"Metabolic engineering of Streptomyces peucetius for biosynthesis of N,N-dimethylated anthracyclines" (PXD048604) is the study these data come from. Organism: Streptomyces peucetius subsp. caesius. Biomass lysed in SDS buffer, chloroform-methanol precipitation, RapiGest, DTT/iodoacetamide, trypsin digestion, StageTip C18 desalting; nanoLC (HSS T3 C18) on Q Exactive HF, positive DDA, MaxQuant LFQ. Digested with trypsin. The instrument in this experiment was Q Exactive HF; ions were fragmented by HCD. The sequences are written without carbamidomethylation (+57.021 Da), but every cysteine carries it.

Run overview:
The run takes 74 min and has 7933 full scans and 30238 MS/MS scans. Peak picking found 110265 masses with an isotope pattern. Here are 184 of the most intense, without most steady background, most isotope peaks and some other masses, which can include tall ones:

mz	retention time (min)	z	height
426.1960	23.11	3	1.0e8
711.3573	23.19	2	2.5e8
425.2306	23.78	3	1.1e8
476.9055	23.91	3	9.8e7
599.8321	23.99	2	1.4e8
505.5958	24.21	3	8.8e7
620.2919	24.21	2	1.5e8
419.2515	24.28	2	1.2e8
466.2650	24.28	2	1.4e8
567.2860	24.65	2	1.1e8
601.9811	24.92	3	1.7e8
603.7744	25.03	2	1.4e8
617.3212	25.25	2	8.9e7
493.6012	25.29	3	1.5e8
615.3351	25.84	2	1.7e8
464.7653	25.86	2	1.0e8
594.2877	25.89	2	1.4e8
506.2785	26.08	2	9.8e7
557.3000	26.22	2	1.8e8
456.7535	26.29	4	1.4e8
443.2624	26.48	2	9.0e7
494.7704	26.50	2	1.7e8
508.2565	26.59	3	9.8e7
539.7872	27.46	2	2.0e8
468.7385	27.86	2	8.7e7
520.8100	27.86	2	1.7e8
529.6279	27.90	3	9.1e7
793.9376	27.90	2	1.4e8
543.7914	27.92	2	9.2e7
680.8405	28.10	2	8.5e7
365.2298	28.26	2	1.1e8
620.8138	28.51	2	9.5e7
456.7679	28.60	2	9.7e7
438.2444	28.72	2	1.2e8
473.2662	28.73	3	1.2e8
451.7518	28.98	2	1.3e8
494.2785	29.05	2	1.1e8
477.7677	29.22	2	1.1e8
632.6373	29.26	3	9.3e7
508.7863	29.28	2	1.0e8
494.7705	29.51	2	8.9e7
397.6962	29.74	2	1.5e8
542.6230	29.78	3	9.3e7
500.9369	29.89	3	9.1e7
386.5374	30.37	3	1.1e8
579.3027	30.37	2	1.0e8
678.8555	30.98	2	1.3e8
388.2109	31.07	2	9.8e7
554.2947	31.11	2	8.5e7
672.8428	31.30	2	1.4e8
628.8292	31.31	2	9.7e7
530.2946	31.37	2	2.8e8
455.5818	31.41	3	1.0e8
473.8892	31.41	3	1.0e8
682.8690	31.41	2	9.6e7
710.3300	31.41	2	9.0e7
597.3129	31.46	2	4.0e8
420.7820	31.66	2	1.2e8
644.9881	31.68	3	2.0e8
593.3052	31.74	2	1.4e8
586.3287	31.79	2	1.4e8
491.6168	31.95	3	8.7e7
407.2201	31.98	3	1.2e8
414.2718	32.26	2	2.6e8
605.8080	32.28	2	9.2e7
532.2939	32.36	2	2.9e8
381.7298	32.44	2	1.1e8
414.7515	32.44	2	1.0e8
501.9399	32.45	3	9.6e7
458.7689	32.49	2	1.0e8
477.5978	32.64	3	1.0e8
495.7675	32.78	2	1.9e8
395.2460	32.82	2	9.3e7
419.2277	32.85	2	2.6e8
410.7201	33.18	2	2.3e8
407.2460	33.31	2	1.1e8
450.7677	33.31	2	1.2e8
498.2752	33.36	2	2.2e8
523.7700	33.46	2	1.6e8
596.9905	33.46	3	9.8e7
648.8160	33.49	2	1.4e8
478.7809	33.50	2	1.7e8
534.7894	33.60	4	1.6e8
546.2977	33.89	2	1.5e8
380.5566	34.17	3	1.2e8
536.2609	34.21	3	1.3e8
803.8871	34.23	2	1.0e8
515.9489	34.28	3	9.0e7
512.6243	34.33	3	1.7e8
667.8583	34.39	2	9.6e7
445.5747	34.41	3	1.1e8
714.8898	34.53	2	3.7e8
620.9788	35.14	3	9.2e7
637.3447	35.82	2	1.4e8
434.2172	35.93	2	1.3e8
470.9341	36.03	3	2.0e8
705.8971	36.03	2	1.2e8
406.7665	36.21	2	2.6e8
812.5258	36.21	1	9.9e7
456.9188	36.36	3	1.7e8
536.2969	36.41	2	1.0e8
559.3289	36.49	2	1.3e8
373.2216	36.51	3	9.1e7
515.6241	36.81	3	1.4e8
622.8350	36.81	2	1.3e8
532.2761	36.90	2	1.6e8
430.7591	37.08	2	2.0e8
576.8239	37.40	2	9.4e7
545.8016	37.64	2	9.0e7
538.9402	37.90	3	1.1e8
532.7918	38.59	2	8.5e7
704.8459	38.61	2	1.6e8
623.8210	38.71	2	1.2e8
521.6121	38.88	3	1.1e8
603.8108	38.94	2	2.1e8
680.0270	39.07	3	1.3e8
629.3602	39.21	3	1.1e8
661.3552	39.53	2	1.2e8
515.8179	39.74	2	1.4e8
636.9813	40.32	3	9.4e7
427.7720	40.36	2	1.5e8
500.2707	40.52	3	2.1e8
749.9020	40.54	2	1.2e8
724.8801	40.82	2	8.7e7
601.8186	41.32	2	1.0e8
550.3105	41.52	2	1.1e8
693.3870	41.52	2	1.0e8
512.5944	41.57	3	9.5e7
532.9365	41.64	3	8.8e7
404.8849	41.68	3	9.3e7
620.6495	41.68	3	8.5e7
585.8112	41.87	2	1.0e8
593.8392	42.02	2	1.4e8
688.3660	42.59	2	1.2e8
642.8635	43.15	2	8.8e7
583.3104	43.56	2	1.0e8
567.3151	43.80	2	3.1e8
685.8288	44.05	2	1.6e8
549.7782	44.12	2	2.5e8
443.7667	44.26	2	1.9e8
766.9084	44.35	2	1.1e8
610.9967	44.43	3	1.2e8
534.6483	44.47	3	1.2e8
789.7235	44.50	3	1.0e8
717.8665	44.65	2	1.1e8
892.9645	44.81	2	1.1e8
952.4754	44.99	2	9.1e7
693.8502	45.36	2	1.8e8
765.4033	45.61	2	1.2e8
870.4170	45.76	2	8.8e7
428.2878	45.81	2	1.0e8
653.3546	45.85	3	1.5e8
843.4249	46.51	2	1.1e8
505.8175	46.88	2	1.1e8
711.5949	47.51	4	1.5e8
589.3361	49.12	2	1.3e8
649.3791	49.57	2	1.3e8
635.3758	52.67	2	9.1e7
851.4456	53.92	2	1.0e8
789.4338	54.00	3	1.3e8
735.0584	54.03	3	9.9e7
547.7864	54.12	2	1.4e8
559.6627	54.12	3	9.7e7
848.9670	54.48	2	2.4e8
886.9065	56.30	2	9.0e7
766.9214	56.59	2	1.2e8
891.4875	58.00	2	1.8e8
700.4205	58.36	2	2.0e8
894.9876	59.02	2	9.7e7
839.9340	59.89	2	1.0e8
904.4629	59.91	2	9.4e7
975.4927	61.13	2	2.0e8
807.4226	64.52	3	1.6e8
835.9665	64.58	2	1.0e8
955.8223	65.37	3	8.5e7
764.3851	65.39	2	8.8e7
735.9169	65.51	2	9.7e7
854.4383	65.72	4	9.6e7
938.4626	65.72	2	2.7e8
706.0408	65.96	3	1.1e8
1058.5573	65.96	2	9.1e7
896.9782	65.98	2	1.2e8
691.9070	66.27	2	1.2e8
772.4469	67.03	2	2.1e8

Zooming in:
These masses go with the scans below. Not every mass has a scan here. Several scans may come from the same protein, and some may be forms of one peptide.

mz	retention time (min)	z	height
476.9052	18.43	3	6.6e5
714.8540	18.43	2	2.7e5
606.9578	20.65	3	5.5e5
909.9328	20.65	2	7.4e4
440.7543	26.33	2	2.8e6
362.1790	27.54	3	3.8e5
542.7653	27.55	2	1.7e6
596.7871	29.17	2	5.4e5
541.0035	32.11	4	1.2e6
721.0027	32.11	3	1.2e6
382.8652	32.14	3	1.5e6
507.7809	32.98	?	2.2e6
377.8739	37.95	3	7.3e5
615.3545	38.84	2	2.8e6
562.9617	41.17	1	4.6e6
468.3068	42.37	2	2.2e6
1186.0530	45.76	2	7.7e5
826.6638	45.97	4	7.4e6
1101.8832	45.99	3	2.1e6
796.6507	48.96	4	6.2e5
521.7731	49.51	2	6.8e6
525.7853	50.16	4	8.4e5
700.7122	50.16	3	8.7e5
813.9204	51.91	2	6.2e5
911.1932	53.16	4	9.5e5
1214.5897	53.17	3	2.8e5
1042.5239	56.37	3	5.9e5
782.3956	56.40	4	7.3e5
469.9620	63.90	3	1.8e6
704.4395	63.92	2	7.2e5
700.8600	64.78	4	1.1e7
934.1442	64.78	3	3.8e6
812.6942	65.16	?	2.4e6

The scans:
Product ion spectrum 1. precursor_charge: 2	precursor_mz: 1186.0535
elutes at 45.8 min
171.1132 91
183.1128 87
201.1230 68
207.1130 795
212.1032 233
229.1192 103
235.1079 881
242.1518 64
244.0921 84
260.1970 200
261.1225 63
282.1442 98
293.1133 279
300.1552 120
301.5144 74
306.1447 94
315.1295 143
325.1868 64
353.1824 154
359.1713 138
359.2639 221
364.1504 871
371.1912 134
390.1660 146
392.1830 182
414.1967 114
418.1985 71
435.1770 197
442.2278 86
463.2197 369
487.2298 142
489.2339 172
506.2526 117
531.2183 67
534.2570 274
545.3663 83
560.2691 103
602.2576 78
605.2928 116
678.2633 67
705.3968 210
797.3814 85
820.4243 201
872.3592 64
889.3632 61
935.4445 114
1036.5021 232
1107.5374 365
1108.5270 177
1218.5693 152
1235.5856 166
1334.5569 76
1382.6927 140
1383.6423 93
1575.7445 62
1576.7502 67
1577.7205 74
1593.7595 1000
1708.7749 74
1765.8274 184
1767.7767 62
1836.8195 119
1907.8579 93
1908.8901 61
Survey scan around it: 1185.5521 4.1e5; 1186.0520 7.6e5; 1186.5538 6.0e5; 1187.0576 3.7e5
Shortlist: no confident match

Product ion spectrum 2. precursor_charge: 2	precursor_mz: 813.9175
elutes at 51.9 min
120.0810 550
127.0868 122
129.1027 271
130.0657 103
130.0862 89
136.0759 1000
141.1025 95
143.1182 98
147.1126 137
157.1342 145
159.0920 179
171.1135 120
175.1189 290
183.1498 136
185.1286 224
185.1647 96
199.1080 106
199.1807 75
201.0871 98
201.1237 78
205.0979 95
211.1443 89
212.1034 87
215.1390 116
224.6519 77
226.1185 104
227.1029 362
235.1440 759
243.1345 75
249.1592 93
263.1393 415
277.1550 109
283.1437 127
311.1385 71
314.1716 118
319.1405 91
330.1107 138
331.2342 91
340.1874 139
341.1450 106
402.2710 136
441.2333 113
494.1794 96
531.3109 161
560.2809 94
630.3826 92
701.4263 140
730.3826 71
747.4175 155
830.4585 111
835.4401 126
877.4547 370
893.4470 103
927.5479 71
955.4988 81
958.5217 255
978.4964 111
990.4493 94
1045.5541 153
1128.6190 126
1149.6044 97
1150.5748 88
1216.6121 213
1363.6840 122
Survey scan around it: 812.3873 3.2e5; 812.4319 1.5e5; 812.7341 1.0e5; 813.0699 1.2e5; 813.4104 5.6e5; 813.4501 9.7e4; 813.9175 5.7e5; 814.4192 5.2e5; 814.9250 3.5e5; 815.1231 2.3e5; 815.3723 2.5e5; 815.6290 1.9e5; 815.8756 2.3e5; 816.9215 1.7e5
Shortlist: unknown

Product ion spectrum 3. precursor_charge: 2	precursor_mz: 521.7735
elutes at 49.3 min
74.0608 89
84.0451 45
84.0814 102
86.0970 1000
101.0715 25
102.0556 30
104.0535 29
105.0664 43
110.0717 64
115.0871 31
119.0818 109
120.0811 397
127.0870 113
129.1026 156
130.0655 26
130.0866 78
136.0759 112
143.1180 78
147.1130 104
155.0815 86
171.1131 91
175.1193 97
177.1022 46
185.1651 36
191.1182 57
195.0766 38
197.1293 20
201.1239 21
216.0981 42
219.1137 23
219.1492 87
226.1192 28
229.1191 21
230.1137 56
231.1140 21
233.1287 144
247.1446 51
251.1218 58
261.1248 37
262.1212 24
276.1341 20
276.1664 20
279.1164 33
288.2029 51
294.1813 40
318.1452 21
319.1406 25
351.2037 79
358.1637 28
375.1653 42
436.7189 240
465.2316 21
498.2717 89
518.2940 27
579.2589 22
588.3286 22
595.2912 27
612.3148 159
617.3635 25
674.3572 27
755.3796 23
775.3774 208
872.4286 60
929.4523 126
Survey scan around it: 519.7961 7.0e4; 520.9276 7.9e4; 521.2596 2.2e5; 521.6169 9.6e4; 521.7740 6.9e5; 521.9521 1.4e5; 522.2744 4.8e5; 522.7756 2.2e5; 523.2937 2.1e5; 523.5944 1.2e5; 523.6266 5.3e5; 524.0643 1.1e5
Shortlist:
1) IGPYNFGFK | firm
Peak labels:
mz,ion
147.1130,y1
294.1813,y2
351.2037,y3
498.2717,y4
612.3148,y5
775.3774,y6
872.4286,y7
436.7189,y7^2
929.4523,y8
465.2316,y8^2
171.1131,b2
129.1026,y1-H2O
130.0866,y1-NH3
595.2912,y5-NH3
143.1180,a2
127.0870,internal-GP-CO
155.0815,internal-GP
233.1287,internal-PY-CO
261.1248,internal-PY
262.1212,internal-NF
318.1452,internal-GPY
319.1406,internal-NFG
375.1653,internal-PYN
579.2589,internal-PYNFG
84.0814,imm K-NH3
86.0970,imm L/I
120.0811,imm F
136.0759,imm Y

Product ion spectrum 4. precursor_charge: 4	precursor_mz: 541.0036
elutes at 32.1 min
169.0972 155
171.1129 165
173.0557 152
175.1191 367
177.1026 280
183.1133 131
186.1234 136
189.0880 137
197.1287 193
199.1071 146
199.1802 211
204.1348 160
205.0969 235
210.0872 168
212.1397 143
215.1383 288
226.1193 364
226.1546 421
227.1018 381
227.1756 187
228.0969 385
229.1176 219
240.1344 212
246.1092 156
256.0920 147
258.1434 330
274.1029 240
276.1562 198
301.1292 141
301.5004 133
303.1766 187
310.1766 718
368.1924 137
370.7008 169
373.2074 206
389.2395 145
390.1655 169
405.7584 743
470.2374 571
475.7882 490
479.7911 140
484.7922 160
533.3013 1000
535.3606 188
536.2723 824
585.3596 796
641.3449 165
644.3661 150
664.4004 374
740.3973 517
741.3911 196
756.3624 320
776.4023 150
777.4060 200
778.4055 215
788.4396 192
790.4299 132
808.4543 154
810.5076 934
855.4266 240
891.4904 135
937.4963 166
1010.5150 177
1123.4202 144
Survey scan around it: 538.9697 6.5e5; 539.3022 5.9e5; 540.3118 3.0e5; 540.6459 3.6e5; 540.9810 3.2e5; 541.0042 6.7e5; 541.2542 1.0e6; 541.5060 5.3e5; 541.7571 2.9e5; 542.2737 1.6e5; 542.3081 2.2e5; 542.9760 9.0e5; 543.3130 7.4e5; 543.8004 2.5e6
Shortlist:
1) FGSEQYHEYEINKPEYK | good
Peak labels:
mz,ion
310.1766,y2
536.2723,y4
778.4055,y6
891.4904,y7
205.0969,b2
177.1026,a2

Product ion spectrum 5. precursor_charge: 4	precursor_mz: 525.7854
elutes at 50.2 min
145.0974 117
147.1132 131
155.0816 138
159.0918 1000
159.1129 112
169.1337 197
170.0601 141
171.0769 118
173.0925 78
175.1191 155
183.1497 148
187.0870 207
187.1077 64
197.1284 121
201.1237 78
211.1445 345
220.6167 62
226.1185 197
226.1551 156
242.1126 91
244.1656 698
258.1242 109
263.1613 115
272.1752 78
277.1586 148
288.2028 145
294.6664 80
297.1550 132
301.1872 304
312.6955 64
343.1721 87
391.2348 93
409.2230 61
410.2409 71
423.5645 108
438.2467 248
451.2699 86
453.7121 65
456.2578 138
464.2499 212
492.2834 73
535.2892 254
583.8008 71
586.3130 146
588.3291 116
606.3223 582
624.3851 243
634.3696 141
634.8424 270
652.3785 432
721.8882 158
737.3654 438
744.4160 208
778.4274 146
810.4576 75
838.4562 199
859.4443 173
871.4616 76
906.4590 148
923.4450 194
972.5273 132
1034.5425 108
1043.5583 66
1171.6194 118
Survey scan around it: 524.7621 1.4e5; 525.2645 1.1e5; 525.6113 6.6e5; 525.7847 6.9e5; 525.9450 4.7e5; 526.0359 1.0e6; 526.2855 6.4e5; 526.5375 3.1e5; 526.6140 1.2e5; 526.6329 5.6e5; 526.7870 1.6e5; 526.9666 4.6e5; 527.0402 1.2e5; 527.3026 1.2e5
Shortlist:
1) VSTAWLGTLHKGDEITFPK | firm
Peak labels:
mz,ion
147.1132,y1
244.1656,y2
391.2348,y3
492.2834,y4
906.4590,y8
1034.5425,y9
1171.6194,y10
586.3130,y10^2
721.8882,y13^2
778.4274,y14^2
871.4616,y15^2
187.1077,b2
226.1551,y2-H2O
159.1129,a2
409.2230,internal-GTLH
159.0918,imm W

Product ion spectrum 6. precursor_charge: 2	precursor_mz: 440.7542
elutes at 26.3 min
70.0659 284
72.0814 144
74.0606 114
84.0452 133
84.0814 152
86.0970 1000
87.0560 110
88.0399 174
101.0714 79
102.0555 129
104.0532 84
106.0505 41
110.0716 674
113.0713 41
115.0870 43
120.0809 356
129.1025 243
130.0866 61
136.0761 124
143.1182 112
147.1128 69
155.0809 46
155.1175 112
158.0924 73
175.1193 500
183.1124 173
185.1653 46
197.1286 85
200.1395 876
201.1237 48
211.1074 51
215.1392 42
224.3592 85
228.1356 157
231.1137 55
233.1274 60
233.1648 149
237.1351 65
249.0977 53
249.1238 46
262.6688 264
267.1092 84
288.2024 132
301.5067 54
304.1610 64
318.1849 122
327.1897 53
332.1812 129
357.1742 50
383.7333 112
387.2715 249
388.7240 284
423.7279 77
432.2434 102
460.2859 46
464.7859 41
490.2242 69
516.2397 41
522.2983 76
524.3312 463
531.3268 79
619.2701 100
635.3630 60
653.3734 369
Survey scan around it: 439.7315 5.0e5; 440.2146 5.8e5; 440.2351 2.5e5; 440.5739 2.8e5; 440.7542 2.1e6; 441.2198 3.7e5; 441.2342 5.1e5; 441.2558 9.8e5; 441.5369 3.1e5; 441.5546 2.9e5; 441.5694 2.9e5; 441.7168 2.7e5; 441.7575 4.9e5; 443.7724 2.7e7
Shortlist:
1) NLEHVLR | firm
Protein: TetR/AcrR family transcriptional regulator (OGH68_17250, A0ABY6IHS4)
Peak labels:
mz,ion
175.1193,y1
288.2024,y2
387.2715,y3
524.3312,y4
262.6688,y4^2
653.3734,y5
327.1897,y5^2
383.7333,y6^2
228.1356,b2
357.1742,b3
158.0924,y1-NH3
635.3630,y5-H2O
318.1849,y5-H2O^2
211.1074,b2-NH3
87.0560,a1
200.1395,a2
432.2434,p-NH3^2
237.1351,internal-HV
249.0977,internal-EH-H2O
267.1092,internal-EH
72.0814,imm V
84.0452,imm E-H2O
86.0970,imm L/I
102.0555,imm E
110.0716,imm H

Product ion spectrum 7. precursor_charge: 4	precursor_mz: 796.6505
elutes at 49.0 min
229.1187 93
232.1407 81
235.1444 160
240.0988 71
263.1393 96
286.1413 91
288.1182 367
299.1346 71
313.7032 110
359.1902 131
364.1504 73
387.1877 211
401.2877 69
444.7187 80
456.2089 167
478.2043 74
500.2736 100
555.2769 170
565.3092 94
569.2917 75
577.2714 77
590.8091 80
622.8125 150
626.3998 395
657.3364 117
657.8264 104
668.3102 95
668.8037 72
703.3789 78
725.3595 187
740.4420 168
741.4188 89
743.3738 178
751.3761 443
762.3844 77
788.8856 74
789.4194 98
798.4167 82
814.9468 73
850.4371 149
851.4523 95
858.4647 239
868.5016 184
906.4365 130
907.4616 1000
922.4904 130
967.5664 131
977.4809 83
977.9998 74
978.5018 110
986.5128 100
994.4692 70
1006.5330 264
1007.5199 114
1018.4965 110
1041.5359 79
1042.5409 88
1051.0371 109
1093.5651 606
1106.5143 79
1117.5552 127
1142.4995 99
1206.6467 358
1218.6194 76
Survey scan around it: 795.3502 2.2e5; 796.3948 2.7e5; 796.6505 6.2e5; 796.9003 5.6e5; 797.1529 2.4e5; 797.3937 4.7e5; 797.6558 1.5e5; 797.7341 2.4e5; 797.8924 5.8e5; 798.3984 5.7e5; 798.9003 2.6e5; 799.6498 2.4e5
Shortlist:
1) (+42.01)-M(+15.99)QSPLFSYAEQQSQDRYVVQNPQLLR | good
Protein: AIM24 family protein (OGH68_24300, A0ABY6IEC9)
Peak labels:
mz,ion
401.2877,y3
626.3998,y5
313.7032,y5^2
740.4420,y6
868.5016,y7
967.5664,y8
814.9468,y13^2
858.4647,y14^2
922.4904,y15^2
1051.0371,y17^2
Probable second peptide in the scan: TGEVLSVGVGEGYLGR (2+), giving y2 232.1407, b3 288.1182, b4 387.1877, b5 500.2736, y5 565.3092, y7 751.3761, y8 850.4371, y9 907.4616, y10 1006.5330, y11 1093.5651, y12 1206.6467

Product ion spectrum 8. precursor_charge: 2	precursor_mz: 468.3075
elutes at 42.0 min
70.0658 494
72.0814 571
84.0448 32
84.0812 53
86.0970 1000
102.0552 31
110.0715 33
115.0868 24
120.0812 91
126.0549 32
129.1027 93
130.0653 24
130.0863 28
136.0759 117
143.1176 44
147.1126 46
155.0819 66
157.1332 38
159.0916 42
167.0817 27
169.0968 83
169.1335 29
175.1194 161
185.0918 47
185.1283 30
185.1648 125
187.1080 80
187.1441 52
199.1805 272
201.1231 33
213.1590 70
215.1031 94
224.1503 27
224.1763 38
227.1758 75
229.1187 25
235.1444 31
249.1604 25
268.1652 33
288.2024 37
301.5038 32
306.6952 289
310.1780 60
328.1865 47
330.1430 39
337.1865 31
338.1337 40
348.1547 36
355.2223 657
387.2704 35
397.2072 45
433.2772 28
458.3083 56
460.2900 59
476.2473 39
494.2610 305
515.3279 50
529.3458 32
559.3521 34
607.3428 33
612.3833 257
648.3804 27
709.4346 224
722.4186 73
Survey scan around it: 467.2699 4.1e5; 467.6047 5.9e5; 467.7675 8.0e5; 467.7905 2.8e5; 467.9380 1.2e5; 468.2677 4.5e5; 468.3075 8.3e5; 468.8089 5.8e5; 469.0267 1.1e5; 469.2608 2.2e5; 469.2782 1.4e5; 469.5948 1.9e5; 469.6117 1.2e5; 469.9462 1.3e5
Shortlist:
1) LLPPQVLR | firm
Protein: TetR/AcrR family transcriptional regulator (OGH68_17250, A0ABY6IHS4)
Peak labels:
mz,ion
175.1194,y1
288.2024,y2
387.2704,y3
515.3279,y4
612.3833,y5
306.6952,y5^2
709.4346,y6
355.2223,y6^2
227.1758,b2
199.1805,a2
185.1648,internal-VL-CO
213.1590,internal-VL
70.0658,imm P
72.0814,imm V
84.0448,imm Q-NH3
86.0970,imm L/I

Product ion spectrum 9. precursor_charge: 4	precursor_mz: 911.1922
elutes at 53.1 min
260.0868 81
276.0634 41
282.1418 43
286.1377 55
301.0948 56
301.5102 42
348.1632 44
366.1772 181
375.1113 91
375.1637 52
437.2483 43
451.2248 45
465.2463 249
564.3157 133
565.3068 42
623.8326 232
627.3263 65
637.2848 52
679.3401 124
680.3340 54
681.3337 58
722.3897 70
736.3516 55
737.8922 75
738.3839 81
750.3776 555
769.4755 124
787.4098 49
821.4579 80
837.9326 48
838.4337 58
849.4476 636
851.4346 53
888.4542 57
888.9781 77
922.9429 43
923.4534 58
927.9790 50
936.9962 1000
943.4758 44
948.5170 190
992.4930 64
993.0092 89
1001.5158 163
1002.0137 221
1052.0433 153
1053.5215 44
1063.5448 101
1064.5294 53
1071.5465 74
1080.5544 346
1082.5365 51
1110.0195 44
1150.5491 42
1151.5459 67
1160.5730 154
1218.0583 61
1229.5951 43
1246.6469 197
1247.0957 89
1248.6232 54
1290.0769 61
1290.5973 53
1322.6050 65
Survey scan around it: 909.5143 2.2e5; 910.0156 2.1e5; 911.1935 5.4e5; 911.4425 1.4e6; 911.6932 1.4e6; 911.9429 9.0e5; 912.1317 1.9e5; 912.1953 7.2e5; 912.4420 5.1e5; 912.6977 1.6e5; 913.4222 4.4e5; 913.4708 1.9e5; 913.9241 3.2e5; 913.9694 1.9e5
Shortlist:
1) LDHVVDAVVDSGDCGTEPTTVIDFSGGEPEIVRR | firm
Peak labels:
mz,ion
769.4755,y6
1246.6469,y11
623.8326,y11^2
681.3337,y12^2
737.8922,y13^2
787.4098,y14^2
837.9326,y15^2
936.9962,y17^2
1001.5158,y18^2
1052.0433,y19^2
1080.5544,y20^2
1160.5730,y21^2
366.1772,b3
465.2463,b4
564.3157,b5
679.3401,b6
750.3776,b7
849.4476,b8
948.5170,b9
1063.5448,b10
1322.6050,b13
927.9790,y17-H2O^2
993.0092,y18-NH3^2
1071.5465,y20-H2O^2
1151.5459,y21-H2O^2
348.1632,b3-H2O
437.2483,a4
821.4579,a8
260.0868,internal-DSG
276.0634,internal-DC
286.1377,internal-VDA
838.4337,y15^2 iso1
1002.0137,y18^2 iso1

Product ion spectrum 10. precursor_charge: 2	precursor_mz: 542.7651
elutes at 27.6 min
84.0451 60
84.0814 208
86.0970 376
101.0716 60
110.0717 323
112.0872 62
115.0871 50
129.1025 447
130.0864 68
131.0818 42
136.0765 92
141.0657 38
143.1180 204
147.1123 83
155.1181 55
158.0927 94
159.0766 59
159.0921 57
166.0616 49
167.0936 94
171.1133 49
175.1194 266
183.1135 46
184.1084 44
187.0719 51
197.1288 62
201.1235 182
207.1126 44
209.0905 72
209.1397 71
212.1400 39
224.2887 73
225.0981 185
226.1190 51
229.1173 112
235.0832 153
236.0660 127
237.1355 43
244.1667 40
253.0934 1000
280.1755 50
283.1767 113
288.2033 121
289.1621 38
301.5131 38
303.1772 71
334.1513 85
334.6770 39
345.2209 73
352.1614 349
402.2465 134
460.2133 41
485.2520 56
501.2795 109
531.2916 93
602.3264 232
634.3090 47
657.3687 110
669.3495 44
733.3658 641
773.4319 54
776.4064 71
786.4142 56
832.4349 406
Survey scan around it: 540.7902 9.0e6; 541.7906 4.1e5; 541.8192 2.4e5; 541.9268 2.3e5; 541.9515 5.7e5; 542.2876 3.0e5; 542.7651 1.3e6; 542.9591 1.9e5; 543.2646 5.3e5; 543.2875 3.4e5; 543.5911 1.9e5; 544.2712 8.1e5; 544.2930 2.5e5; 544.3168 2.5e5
Shortlist:
1) DHVMAELGGR | firm
Protein: DUF3046 domain-containing protein (OGH68_27280, A0ABY6ID58)
Peak labels:
mz,ion
175.1194,y1
289.1621,y3
402.2465,y4
531.2916,y5
602.3264,y6
733.3658,y7
832.4349,y8
485.2520,y9^2
253.0934,b2
352.1614,b3
158.0927,y1-NH3
235.0832,b2-H2O
334.1513,b3-H2O
225.0981,a2
143.1180,internal-LG-CO
171.1133,internal-LG
209.1397,internal-HV-CO
237.1355,internal-HV
84.0451,imm E-H2O
86.0970,imm L/I
110.0717,imm H
112.0872,imm R-NH3

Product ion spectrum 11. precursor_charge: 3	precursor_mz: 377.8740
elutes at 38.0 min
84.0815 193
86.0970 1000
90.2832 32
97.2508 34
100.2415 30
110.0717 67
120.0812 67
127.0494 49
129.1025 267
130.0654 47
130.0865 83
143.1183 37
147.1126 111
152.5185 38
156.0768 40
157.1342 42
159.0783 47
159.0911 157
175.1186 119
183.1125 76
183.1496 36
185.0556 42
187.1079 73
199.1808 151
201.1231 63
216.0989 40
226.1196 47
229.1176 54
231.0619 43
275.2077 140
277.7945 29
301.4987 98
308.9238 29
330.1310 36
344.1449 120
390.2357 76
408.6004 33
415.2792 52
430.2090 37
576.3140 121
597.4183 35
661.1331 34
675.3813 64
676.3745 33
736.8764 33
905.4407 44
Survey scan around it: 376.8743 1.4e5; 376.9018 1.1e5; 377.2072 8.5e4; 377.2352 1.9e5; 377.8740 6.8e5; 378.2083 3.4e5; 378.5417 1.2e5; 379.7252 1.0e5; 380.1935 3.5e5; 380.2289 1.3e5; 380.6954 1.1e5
Shortlist:
1) ILDDVWDKK | firm
Peak labels:
mz,ion
147.1126,y1
275.2077,y2
390.2357,y3
576.3140,y4
675.3813,y5
905.4407,y7
129.1025,y1-H2O
130.0865,y1-NH3
187.1079,y3-NH3^2
199.1808,a2
201.1231,internal-LD-CO
229.1176,internal-LD
231.0619,internal-DD
330.1310,internal-DDV
344.1449,internal-LDD
430.2090,internal-WDK
84.0815,imm K-NH3
86.0970,imm L/I
159.0911,imm W

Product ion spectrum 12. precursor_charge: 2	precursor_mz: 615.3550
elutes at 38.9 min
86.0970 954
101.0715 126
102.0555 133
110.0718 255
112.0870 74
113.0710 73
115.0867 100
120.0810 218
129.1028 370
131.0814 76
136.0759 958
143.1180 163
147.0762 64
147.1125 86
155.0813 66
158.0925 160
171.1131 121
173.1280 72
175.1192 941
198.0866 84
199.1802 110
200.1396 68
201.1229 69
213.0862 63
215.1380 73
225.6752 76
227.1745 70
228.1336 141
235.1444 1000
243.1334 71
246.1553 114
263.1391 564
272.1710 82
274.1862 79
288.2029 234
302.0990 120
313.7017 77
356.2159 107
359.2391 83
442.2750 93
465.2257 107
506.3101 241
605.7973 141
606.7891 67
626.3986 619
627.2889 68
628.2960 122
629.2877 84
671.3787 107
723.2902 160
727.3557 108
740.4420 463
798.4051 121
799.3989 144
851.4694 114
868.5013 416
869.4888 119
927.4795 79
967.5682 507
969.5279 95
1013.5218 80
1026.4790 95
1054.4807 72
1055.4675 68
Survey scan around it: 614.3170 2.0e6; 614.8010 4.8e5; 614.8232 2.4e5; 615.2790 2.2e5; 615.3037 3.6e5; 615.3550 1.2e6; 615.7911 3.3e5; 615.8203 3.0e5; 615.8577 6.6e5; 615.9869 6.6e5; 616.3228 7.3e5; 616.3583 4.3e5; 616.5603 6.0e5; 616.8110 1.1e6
Against scan 7, the neutral mass is about 1953.88 Da lighter. Recurring here: scan 7's y5, y5^2, y6, y7 and y8.
Shortlist:
1) YVVQNPQLLR | firm
Protein: AIM24 family protein (OGH68_24300, A0ABY6IEC9)
Peak labels:
mz,ion
175.1192,y1
288.2029,y2
626.3986,y5
313.7017,y5^2
740.4420,y6
868.5013,y7
967.5682,y8
263.1391,b2
158.0925,y1-NH3
851.4694,y7-NH3
235.1444,a2
199.1802,internal-LL-CO
200.1396,internal-VQ-CO
227.1745,internal-LL
228.1336,internal-VQ
86.0970,imm L/I
101.0715,imm Q
112.0870,imm R-NH3
136.0759,imm Y

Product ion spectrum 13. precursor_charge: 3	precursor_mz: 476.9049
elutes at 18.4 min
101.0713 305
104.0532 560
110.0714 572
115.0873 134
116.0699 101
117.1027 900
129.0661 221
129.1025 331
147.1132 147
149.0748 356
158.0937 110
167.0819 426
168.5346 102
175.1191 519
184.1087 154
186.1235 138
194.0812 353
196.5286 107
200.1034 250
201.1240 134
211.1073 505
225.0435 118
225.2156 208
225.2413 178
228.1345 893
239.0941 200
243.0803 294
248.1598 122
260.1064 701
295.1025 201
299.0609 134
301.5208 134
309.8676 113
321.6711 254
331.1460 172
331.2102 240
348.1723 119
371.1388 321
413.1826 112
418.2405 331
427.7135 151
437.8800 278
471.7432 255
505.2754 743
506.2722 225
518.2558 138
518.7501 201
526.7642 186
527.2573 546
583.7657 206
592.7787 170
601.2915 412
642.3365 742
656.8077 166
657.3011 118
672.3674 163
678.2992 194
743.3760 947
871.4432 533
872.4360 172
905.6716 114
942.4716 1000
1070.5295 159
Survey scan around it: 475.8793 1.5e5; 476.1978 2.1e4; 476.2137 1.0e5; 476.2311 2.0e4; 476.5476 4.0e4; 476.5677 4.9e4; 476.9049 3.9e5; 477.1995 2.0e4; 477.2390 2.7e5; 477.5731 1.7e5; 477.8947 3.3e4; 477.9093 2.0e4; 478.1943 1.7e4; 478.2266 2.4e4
Shortlist:
1) VQMQAQTHSSGVR | firm
Protein: AIM24 family protein (OGH68_24300, A0ABY6IEC9)
Peak labels:
mz,ion
175.1191,y1
331.2102,y3
418.2405,y4
505.2754,y5
642.3365,y6
321.6711,y6^2
743.3760,y7
871.4432,y8
942.4716,y9
471.7432,y9^2
1070.5295,y10
601.2915,y11^2
228.1345,b2
158.0937,y1-NH3
427.7135,y8-NH3^2
526.7642,y10-H2O^2
527.2573,y10-NH3^2
592.7787,y11-NH3^2
656.8077,y12-NH3^2
211.1073,b2-NH3
200.1034,internal-QA
260.1064,internal-QM
331.1460,internal-MQA
101.0713,imm Q
104.0532,imm M
110.0714,imm H

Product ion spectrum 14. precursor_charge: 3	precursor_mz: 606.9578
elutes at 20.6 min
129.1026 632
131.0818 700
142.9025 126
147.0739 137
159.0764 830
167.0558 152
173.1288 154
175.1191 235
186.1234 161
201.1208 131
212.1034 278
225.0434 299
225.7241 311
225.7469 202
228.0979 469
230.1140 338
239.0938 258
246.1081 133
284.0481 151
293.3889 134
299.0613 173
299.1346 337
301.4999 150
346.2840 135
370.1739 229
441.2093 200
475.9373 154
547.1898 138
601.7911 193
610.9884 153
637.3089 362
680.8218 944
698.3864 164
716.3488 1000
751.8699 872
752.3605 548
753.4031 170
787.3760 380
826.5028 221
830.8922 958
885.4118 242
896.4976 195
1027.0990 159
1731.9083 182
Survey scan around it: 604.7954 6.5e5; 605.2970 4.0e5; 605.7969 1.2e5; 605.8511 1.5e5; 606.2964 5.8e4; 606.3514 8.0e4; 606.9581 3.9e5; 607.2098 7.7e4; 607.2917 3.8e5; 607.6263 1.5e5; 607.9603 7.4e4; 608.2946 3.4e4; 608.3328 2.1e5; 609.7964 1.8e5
Shortlist:
1) SASAAASAASAAPERESER | good
Peak labels:
mz,ion
175.1191,y1
601.7911,y11^2
637.3089,y12^2
680.8218,y13^2
716.3488,y14^2
751.8699,y15^2
787.3760,y16^2
830.8922,y17^2
159.0764,b2
246.1081,b3
885.4118,y7-NH3
228.0979,b3-H2O
299.1346,b4-H2O
370.1739,b5-H2O
441.2093,b6-H2O
131.0818,a2
212.1034,internal-ASA-H2O
230.1140,internal-ASA

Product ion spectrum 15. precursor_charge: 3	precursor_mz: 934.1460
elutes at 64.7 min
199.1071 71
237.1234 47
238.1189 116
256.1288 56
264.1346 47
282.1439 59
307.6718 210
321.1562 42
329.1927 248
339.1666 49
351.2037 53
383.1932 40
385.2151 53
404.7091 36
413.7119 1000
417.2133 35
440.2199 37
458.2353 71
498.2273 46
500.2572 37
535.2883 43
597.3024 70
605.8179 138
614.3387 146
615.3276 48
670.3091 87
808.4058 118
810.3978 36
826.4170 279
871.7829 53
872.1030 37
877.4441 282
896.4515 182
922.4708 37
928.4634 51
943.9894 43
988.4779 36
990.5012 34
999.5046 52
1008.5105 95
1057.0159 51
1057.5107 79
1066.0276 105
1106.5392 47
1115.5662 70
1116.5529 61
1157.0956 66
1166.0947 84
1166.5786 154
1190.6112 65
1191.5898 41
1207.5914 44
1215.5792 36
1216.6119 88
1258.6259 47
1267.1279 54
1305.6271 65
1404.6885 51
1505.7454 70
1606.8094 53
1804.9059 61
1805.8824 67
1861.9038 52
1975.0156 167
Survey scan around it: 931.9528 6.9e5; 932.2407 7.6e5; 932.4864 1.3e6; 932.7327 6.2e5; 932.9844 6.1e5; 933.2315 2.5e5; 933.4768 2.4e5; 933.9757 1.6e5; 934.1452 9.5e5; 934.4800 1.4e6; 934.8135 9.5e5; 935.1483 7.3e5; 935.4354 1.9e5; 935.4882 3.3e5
Shortlist:
1) LGPTTTVDEALTYIDRLDPDREPGR | firm
Peak labels:
mz,ion
329.1927,y3
458.2353,y4
614.3387,y5
307.6718,y5^2
826.4170,y7
413.7119,y7^2
605.8179,y10^2
943.9894,y16^2
1008.5105,y17^2
1066.0276,y18^2
1115.5662,y19^2
1216.6119,y21^2
1267.1279,y22^2
877.4441,y23^3
896.4515,y24^3
1975.0156,b18
808.4058,y7-H2O
404.7091,y7-H2O^2
999.5046,y17-H2O^2
1057.0159,y18-H2O^2
1057.5107,y18-NH3^2
1207.5914,y21-H2O^2
1258.6259,y22-NH3^2
351.2037,b4-H2O
928.4634,p-NH3^3
199.1071,internal-PT
238.1189,internal-GPT-H2O
256.1288,internal-GPT
498.2273,internal-PDRE

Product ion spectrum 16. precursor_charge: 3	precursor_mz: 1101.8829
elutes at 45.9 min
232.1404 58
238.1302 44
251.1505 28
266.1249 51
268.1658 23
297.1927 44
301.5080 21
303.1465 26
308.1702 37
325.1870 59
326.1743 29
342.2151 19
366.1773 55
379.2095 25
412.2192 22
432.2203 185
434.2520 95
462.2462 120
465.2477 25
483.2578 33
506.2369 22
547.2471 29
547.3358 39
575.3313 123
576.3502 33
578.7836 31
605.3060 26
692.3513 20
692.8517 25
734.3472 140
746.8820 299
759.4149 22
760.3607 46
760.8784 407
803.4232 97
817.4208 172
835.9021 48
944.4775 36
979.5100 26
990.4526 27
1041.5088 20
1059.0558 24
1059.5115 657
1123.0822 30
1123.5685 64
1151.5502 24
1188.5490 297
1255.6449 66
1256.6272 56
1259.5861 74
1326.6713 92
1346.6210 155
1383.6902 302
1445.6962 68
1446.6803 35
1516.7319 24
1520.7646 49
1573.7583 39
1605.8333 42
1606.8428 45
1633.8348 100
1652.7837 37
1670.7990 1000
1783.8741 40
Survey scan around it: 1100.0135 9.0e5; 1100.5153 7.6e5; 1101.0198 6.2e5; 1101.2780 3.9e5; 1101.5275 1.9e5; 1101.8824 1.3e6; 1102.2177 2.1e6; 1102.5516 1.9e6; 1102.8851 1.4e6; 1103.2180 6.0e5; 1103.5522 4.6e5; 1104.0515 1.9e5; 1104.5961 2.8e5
Shortlist:
1) YRGEVEPLDPVAGHIPGAVSAPTTENVDAEGR | firm
Peak labels:
mz,ion
232.1404,y2
432.2203,y4
547.2471,y5
760.3607,y7
990.4526,y9
1188.5490,y11
1259.5861,y12
1346.6210,y13
1445.6962,y14
1516.7319,y15
1573.7583,y16
1670.7990,y17
835.9021,y17^2
1783.8741,y18
506.2369,b4
605.3060,b5
734.3472,b6
944.4775,b8
1059.5115,b9
578.7836,b10^2
1326.6713,b12
1383.6902,b13
692.3513,b13^2
760.8784,b14^2
1633.8348,b15
817.4208,b15^2
979.5100,b19^2
1652.7837,y17-H2O
303.1465,b2-NH3
1041.5088,b9-H2O
1605.8333,a15
251.1505,internal-HI
266.1249,internal-AGH
268.1658,internal-PVA
308.1702,internal-GHI
325.1870,internal-PVAG
326.1743,internal-VEP
379.2095,internal-AGHI
412.2192,internal-PGAVS
462.2462,internal-PVAGH
483.2578,internal-PGAVSA
575.3313,internal-PVAGHI
692.8517,b13^2 iso1
1606.8428,a15 iso1

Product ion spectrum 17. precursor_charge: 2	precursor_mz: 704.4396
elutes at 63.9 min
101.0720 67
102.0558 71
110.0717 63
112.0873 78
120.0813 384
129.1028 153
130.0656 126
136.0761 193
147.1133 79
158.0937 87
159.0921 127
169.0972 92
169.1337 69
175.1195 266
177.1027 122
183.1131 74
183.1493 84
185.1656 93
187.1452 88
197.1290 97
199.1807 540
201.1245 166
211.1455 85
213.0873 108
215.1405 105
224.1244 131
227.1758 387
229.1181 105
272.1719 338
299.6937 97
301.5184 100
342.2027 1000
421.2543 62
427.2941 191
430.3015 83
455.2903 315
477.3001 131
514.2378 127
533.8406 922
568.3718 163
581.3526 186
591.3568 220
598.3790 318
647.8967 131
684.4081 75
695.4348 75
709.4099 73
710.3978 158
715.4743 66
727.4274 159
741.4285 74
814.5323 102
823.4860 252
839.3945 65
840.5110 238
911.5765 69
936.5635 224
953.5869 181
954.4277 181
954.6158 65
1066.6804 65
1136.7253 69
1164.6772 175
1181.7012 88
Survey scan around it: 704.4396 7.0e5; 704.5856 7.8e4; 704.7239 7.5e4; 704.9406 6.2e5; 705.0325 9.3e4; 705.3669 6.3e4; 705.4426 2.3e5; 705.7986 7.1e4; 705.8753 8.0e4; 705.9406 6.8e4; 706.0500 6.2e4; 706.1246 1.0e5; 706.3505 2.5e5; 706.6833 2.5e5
Shortlist:
1) LLDILLEGLRPR | firm
Protein: TetR/AcrR family transcriptional regulator (OGH68_17250, A0ABY6IHS4)
Peak labels:
mz,ion
175.1195,y1
272.1719,y2
598.3790,y5
727.4274,y6
840.5110,y7
953.5869,y8
477.3001,y8^2
1066.6804,y9
533.8406,y9^2
1181.7012,y10
591.3568,y10^2
647.8967,y11^2
227.1758,b2
342.2027,b3
455.2903,b4
568.3718,b5
158.0937,y1-NH3
581.3526,y5-NH3
709.4099,y6-H2O
710.3978,y6-NH3
823.4860,y7-NH3
936.5635,y8-NH3
1164.6772,y10-NH3
199.1807,a2
427.2941,a4
695.4348,p-H2O^2
201.1245,internal-LD-CO
229.1181,internal-LD
102.0558,imm E
112.0873,imm R-NH3

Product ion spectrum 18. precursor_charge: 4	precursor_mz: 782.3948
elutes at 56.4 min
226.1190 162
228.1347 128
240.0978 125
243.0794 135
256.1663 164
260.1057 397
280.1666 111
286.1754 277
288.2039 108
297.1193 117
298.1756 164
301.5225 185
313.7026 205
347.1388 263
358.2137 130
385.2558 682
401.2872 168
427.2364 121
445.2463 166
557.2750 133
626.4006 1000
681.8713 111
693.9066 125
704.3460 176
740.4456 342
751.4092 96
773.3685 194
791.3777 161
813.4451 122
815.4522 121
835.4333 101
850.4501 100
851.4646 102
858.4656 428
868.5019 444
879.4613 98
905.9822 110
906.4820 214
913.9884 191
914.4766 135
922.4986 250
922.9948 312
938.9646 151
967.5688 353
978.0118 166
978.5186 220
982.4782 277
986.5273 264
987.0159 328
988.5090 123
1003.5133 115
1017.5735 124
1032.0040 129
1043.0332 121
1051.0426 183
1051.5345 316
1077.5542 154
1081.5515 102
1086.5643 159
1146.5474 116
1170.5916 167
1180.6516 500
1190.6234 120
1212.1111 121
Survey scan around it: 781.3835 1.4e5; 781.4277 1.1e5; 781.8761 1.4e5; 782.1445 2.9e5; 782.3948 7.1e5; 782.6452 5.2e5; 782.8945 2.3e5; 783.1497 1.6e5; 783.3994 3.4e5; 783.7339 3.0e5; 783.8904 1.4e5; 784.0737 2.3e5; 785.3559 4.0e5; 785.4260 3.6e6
Shortlist:
1) MQSPLFSYAEQQSQDRYVVQNPQLLR selected as M+1 | firm
Protein: AIM24 family protein (OGH68_24300, A0ABY6IEC9)
Peak labels:
mz,ion
288.2039,y2
401.2872,y3
626.4006,y5
313.7026,y5^2
740.4456,y6
868.5019,y7
967.5688,y8
858.4656,y14^2
922.4986,y15^2
986.5273,y16^2
1051.0426,y17^2
1086.5643,y18^2
260.1057,b2
347.1388,b3
557.2750,b5
704.3460,b6
791.3777,b7
851.4646,y7-NH3
913.9884,y15-NH3^2
978.0118,y16-NH3^2
1077.5542,y18-H2O^2
243.0794,b2-NH3
773.3685,b7-H2O
226.1190,internal-PQ
228.1347,internal-VQ
280.1666,internal-SPL-H2O
298.1756,internal-SPL
358.2137,internal-PLF
445.2463,internal-SPLF
922.9948,y15^2 iso1
978.5186,y16-NH3^2 iso1

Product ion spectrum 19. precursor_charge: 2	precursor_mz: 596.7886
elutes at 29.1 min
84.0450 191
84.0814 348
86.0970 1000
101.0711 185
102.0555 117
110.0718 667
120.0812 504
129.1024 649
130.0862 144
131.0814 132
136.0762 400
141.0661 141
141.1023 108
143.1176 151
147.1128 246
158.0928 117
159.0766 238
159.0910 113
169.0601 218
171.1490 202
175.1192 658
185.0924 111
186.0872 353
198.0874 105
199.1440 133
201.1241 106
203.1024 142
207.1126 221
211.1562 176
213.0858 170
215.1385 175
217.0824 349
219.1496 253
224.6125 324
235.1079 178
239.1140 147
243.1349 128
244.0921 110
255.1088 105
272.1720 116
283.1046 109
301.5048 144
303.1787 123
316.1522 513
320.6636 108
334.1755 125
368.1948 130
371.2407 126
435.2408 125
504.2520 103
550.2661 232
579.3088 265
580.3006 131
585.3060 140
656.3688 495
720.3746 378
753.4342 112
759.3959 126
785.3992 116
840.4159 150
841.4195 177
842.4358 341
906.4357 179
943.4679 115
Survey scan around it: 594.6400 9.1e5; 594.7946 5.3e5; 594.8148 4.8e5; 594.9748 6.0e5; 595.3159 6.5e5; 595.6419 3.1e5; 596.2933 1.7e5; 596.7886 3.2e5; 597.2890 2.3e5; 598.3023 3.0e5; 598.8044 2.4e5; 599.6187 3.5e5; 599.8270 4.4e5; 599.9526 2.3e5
Shortlist:
1) ANTGEGLDLM(+15.99)R | firm
Protein: AIM24 family protein (OGH68_24300, A0ABY6IEC9)
Peak labels:
mz,ion
175.1192,y1
435.2408,y3
550.2661,y4
720.3746,y6
906.4357,y8
504.2520,y9^2
186.0872,b2
371.2407,y3-CH4SO
656.3688,y6-CH4SO
842.4358,y8-CH4SO
169.0601,b2-NH3
158.0928,a2
244.0921,internal-GEG
84.0450,imm E-H2O
86.0970,imm L/I
102.0555,imm E

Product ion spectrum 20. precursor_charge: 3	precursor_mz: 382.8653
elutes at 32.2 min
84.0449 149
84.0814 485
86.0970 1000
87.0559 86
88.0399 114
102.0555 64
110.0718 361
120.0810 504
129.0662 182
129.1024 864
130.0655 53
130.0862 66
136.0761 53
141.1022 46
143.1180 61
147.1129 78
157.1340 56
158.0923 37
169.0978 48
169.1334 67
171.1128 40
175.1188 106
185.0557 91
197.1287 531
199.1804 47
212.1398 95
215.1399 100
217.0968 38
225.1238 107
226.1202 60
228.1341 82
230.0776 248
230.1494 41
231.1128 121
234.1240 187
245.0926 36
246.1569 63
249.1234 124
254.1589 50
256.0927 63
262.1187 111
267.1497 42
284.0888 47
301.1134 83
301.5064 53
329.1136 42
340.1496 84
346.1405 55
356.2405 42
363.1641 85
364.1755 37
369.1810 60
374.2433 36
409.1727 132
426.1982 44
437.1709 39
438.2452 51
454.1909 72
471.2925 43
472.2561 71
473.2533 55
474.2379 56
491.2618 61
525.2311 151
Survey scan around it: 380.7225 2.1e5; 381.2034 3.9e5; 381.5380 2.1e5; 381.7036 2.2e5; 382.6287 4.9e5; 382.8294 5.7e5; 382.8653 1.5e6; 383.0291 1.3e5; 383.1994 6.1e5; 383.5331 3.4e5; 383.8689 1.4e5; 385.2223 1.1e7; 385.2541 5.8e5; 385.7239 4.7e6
Shortlist: none found

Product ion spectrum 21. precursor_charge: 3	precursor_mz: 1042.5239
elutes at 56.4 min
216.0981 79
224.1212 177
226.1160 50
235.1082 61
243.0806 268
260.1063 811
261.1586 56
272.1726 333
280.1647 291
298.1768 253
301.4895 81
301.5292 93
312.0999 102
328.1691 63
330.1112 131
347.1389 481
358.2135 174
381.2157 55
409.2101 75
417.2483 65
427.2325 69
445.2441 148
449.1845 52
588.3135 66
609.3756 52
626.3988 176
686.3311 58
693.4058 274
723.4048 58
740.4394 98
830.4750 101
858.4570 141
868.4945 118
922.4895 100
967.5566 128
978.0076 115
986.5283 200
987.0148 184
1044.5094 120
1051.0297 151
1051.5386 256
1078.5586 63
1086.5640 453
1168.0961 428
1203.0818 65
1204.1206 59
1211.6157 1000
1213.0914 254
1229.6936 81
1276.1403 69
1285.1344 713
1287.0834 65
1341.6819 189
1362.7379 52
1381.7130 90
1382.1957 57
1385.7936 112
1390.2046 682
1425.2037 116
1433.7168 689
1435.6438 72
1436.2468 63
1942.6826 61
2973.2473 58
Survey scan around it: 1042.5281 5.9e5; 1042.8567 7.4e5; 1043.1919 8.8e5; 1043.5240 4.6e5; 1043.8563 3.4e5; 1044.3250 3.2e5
Against scan 12, the neutral mass is about 1895.85 Da heavier. Shared peaks include that scan's y5, y6, y7 and y8.
Shortlist:
1) MQSPLFSYAEQQSQDRYVVQNPQLLR | firm
Protein: AIM24 family protein (OGH68_24300, A0ABY6IEC9)
Peak labels:
mz,ion
626.3988,y5
740.4394,y6
868.4945,y7
967.5566,y8
1229.6936,y10
1385.7936,y11
693.4058,y11^2
858.4570,y14^2
922.4895,y15^2
986.5283,y16^2
1051.0297,y17^2
1086.5640,y18^2
1168.0961,y19^2
1211.6157,y20^2
1285.1344,y21^2
1341.6819,y22^2
1390.2046,y23^2
1433.7168,y24^2
260.1063,b2
347.1389,b3
609.3756,y5-NH3
723.4048,y6-NH3
978.0076,y16-NH3^2
1203.0818,y20-NH3^2
1276.1403,y21-H2O^2
1381.7130,y23-NH3^2
1425.2037,y24-NH3^2
243.0806,b2-NH3
330.1112,b3-NH3
686.3311,b6-H2O
216.0981,internal-QS
226.1160,internal-PQ
235.1082,internal-FS
261.1586,internal-LF
280.1647,internal-SPL-H2O
298.1768,internal-SPL
358.2135,internal-PLF
445.2441,internal-SPLF
1051.5386,y17^2 iso1

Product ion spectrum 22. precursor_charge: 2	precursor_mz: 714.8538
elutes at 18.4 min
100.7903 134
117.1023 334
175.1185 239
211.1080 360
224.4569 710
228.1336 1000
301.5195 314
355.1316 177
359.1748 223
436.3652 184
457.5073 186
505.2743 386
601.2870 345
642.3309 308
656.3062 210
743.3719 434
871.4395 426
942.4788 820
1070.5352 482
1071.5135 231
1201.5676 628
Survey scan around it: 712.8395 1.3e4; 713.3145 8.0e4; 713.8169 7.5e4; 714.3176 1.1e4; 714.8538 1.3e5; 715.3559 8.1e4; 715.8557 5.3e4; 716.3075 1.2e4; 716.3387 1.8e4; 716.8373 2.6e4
The same neutral mass as scan 13, at another charge and at about the same time. Shared peaks include that scan's y1, y5, y6, y7, y8, y9, y10 and y11^2.
Shortlist:
1) VQMQAQTHSSGVR | firm
Protein: AIM24 family protein (OGH68_24300, A0ABY6IEC9)
Peak labels:
mz,ion
175.1185,y1
505.2743,y5
642.3309,y6
743.3719,y7
871.4395,y8
942.4788,y9
1070.5352,y10
1201.5676,y11
601.2870,y11^2
228.1336,b2
359.1748,b3
656.3062,y12-H2O^2
211.1080,b2-NH3

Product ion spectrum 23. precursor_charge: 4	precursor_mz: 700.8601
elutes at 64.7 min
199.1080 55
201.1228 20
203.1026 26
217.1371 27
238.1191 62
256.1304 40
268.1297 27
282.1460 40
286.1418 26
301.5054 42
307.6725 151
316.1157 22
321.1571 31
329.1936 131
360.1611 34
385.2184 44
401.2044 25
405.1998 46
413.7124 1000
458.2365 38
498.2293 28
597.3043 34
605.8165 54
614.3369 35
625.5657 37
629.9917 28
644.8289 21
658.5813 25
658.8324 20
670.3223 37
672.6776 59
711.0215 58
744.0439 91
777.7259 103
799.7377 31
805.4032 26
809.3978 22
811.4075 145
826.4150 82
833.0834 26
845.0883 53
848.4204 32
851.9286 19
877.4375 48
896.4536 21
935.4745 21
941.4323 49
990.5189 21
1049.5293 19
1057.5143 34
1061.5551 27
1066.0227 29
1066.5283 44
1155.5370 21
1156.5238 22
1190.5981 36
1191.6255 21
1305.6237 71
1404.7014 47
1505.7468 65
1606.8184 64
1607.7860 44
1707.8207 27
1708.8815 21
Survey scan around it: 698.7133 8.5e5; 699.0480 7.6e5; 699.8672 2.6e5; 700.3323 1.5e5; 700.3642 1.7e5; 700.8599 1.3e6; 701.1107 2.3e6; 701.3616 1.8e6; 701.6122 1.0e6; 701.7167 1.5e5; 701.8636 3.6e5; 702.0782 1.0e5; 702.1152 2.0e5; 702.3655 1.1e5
Same neutral mass as scan 15, at another charge and at about the same time. The peaks in common include scan 15's y5, y5^2, y7, y7^2, y10^2, y18^2, y23^3 and y24^3.
Shortlist:
1) LGPTTTVDEALTYIDRLDPDREPGR | firm
Peak labels:
mz,ion
329.1936,y3
458.2365,y4
614.3369,y5
307.6725,y5^2
826.4150,y7
413.7124,y7^2
605.8165,y10^2
851.9286,y14^2
672.6776,y17^3
1066.0227,y18^2
711.0215,y18^3
744.0439,y19^3
777.7259,y20^3
811.4075,y21^3
845.0883,y22^3
877.4375,y23^3
896.4536,y24^3
597.3043,y5-NH3
809.3978,y7-NH3
405.1998,y7-NH3^2
935.4745,y16-NH3^2
1057.5143,y18-NH3^2
199.1080,internal-PT
201.1228,internal-TV
203.1026,internal-TT
238.1191,internal-GPT-H2O
256.1304,internal-GPT
316.1157,internal-DEA
385.2184,internal-IDR
401.2044,internal-PTTT
498.2293,internal-PDRE
1066.5283,y18^2 iso1

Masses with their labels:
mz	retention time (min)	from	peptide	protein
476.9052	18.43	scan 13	VQMQAQTHSSGVR	AIM24 family protein (A0ABY6IEC9)
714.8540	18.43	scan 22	VQMQAQTHSSGVR	AIM24 family protein (A0ABY6IEC9)
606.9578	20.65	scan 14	SASAAASAASAAPERESER	-
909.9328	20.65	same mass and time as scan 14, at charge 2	SASAAASAASAAPERESER	-
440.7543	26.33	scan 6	NLEHVLR	TetR/AcrR family transcriptional regulator (A0ABY6IHS4)
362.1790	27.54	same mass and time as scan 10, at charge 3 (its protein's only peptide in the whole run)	DHVMAELGGR	DUF3046 domain-containing protein (A0ABY6ID58) (rests on one peptide)
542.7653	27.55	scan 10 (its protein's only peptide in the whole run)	DHVMAELGGR	DUF3046 domain-containing protein (A0ABY6ID58) (rests on one peptide)
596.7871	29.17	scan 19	ANTGEGLDLM(+15.99)R	AIM24 family protein (A0ABY6IEC9)
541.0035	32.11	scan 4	FGSEQYHEYEINKPEYK	-
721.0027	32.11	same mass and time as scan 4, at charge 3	FGSEQYHEYEINKPEYK	-
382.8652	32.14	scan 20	unknown	-
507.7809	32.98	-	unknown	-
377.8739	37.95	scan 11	ILDDVWDKK	-
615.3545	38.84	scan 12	YVVQNPQLLR	AIM24 family protein (A0ABY6IEC9)
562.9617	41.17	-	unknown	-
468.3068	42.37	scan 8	LLPPQVLR	TetR/AcrR family transcriptional regulator (A0ABY6IHS4)
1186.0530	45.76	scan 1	unknown	-
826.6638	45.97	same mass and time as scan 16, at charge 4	YRGEVEPLDPVAGHIPGAVSAPTTENVDAEGR	-
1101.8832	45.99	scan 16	YRGEVEPLDPVAGHIPGAVSAPTTENVDAEGR	-
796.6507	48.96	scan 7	(+42.01)-M(+15.99)QSPLFSYAEQQSQDRYVVQNPQLLR	AIM24 family protein (A0ABY6IEC9)
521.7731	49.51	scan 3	IGPYNFGFK	-
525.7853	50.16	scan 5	VSTAWLGTLHKGDEITFPK	-
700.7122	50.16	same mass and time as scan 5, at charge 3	VSTAWLGTLHKGDEITFPK	-
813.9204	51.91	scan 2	unknown	-
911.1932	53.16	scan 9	LDHVVDAVVDSGDCGTEPTTVIDFSGGEPEIVRR	-
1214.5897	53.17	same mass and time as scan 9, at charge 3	LDHVVDAVVDSGDCGTEPTTVIDFSGGEPEIVRR	-
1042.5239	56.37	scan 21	MQSPLFSYAEQQSQDRYVVQNPQLLR	AIM24 family protein (A0ABY6IEC9)
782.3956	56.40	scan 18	MQSPLFSYAEQQSQDRYVVQNPQLLR selected as M+1	AIM24 family protein (A0ABY6IEC9)
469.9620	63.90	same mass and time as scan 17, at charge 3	LLDILLEGLRPR	TetR/AcrR family transcriptional regulator (A0ABY6IHS4)
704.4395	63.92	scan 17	LLDILLEGLRPR	TetR/AcrR family transcriptional regulator (A0ABY6IHS4)
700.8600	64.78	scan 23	LGPTTTVDEALTYIDRLDPDREPGR	-
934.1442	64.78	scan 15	LGPTTTVDEALTYIDRLDPDREPGR	-
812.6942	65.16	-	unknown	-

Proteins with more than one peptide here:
- Scans 6, 8 and 17: 3 peptides of TetR/AcrR family transcriptional regulator (OGH68_17250, A0ABY6IHS4). These scans cover residues 43-49, 133-140 and 245-256 of its 258 residues.
- Scans 7, 12, 13, 18, 19, 21 and 22: 4 peptides of AIM24 family protein (OGH68_24300, A0ABY6IEC9). These scans cover residues 1-26, 65-75 and 179-191 of its 251 residues.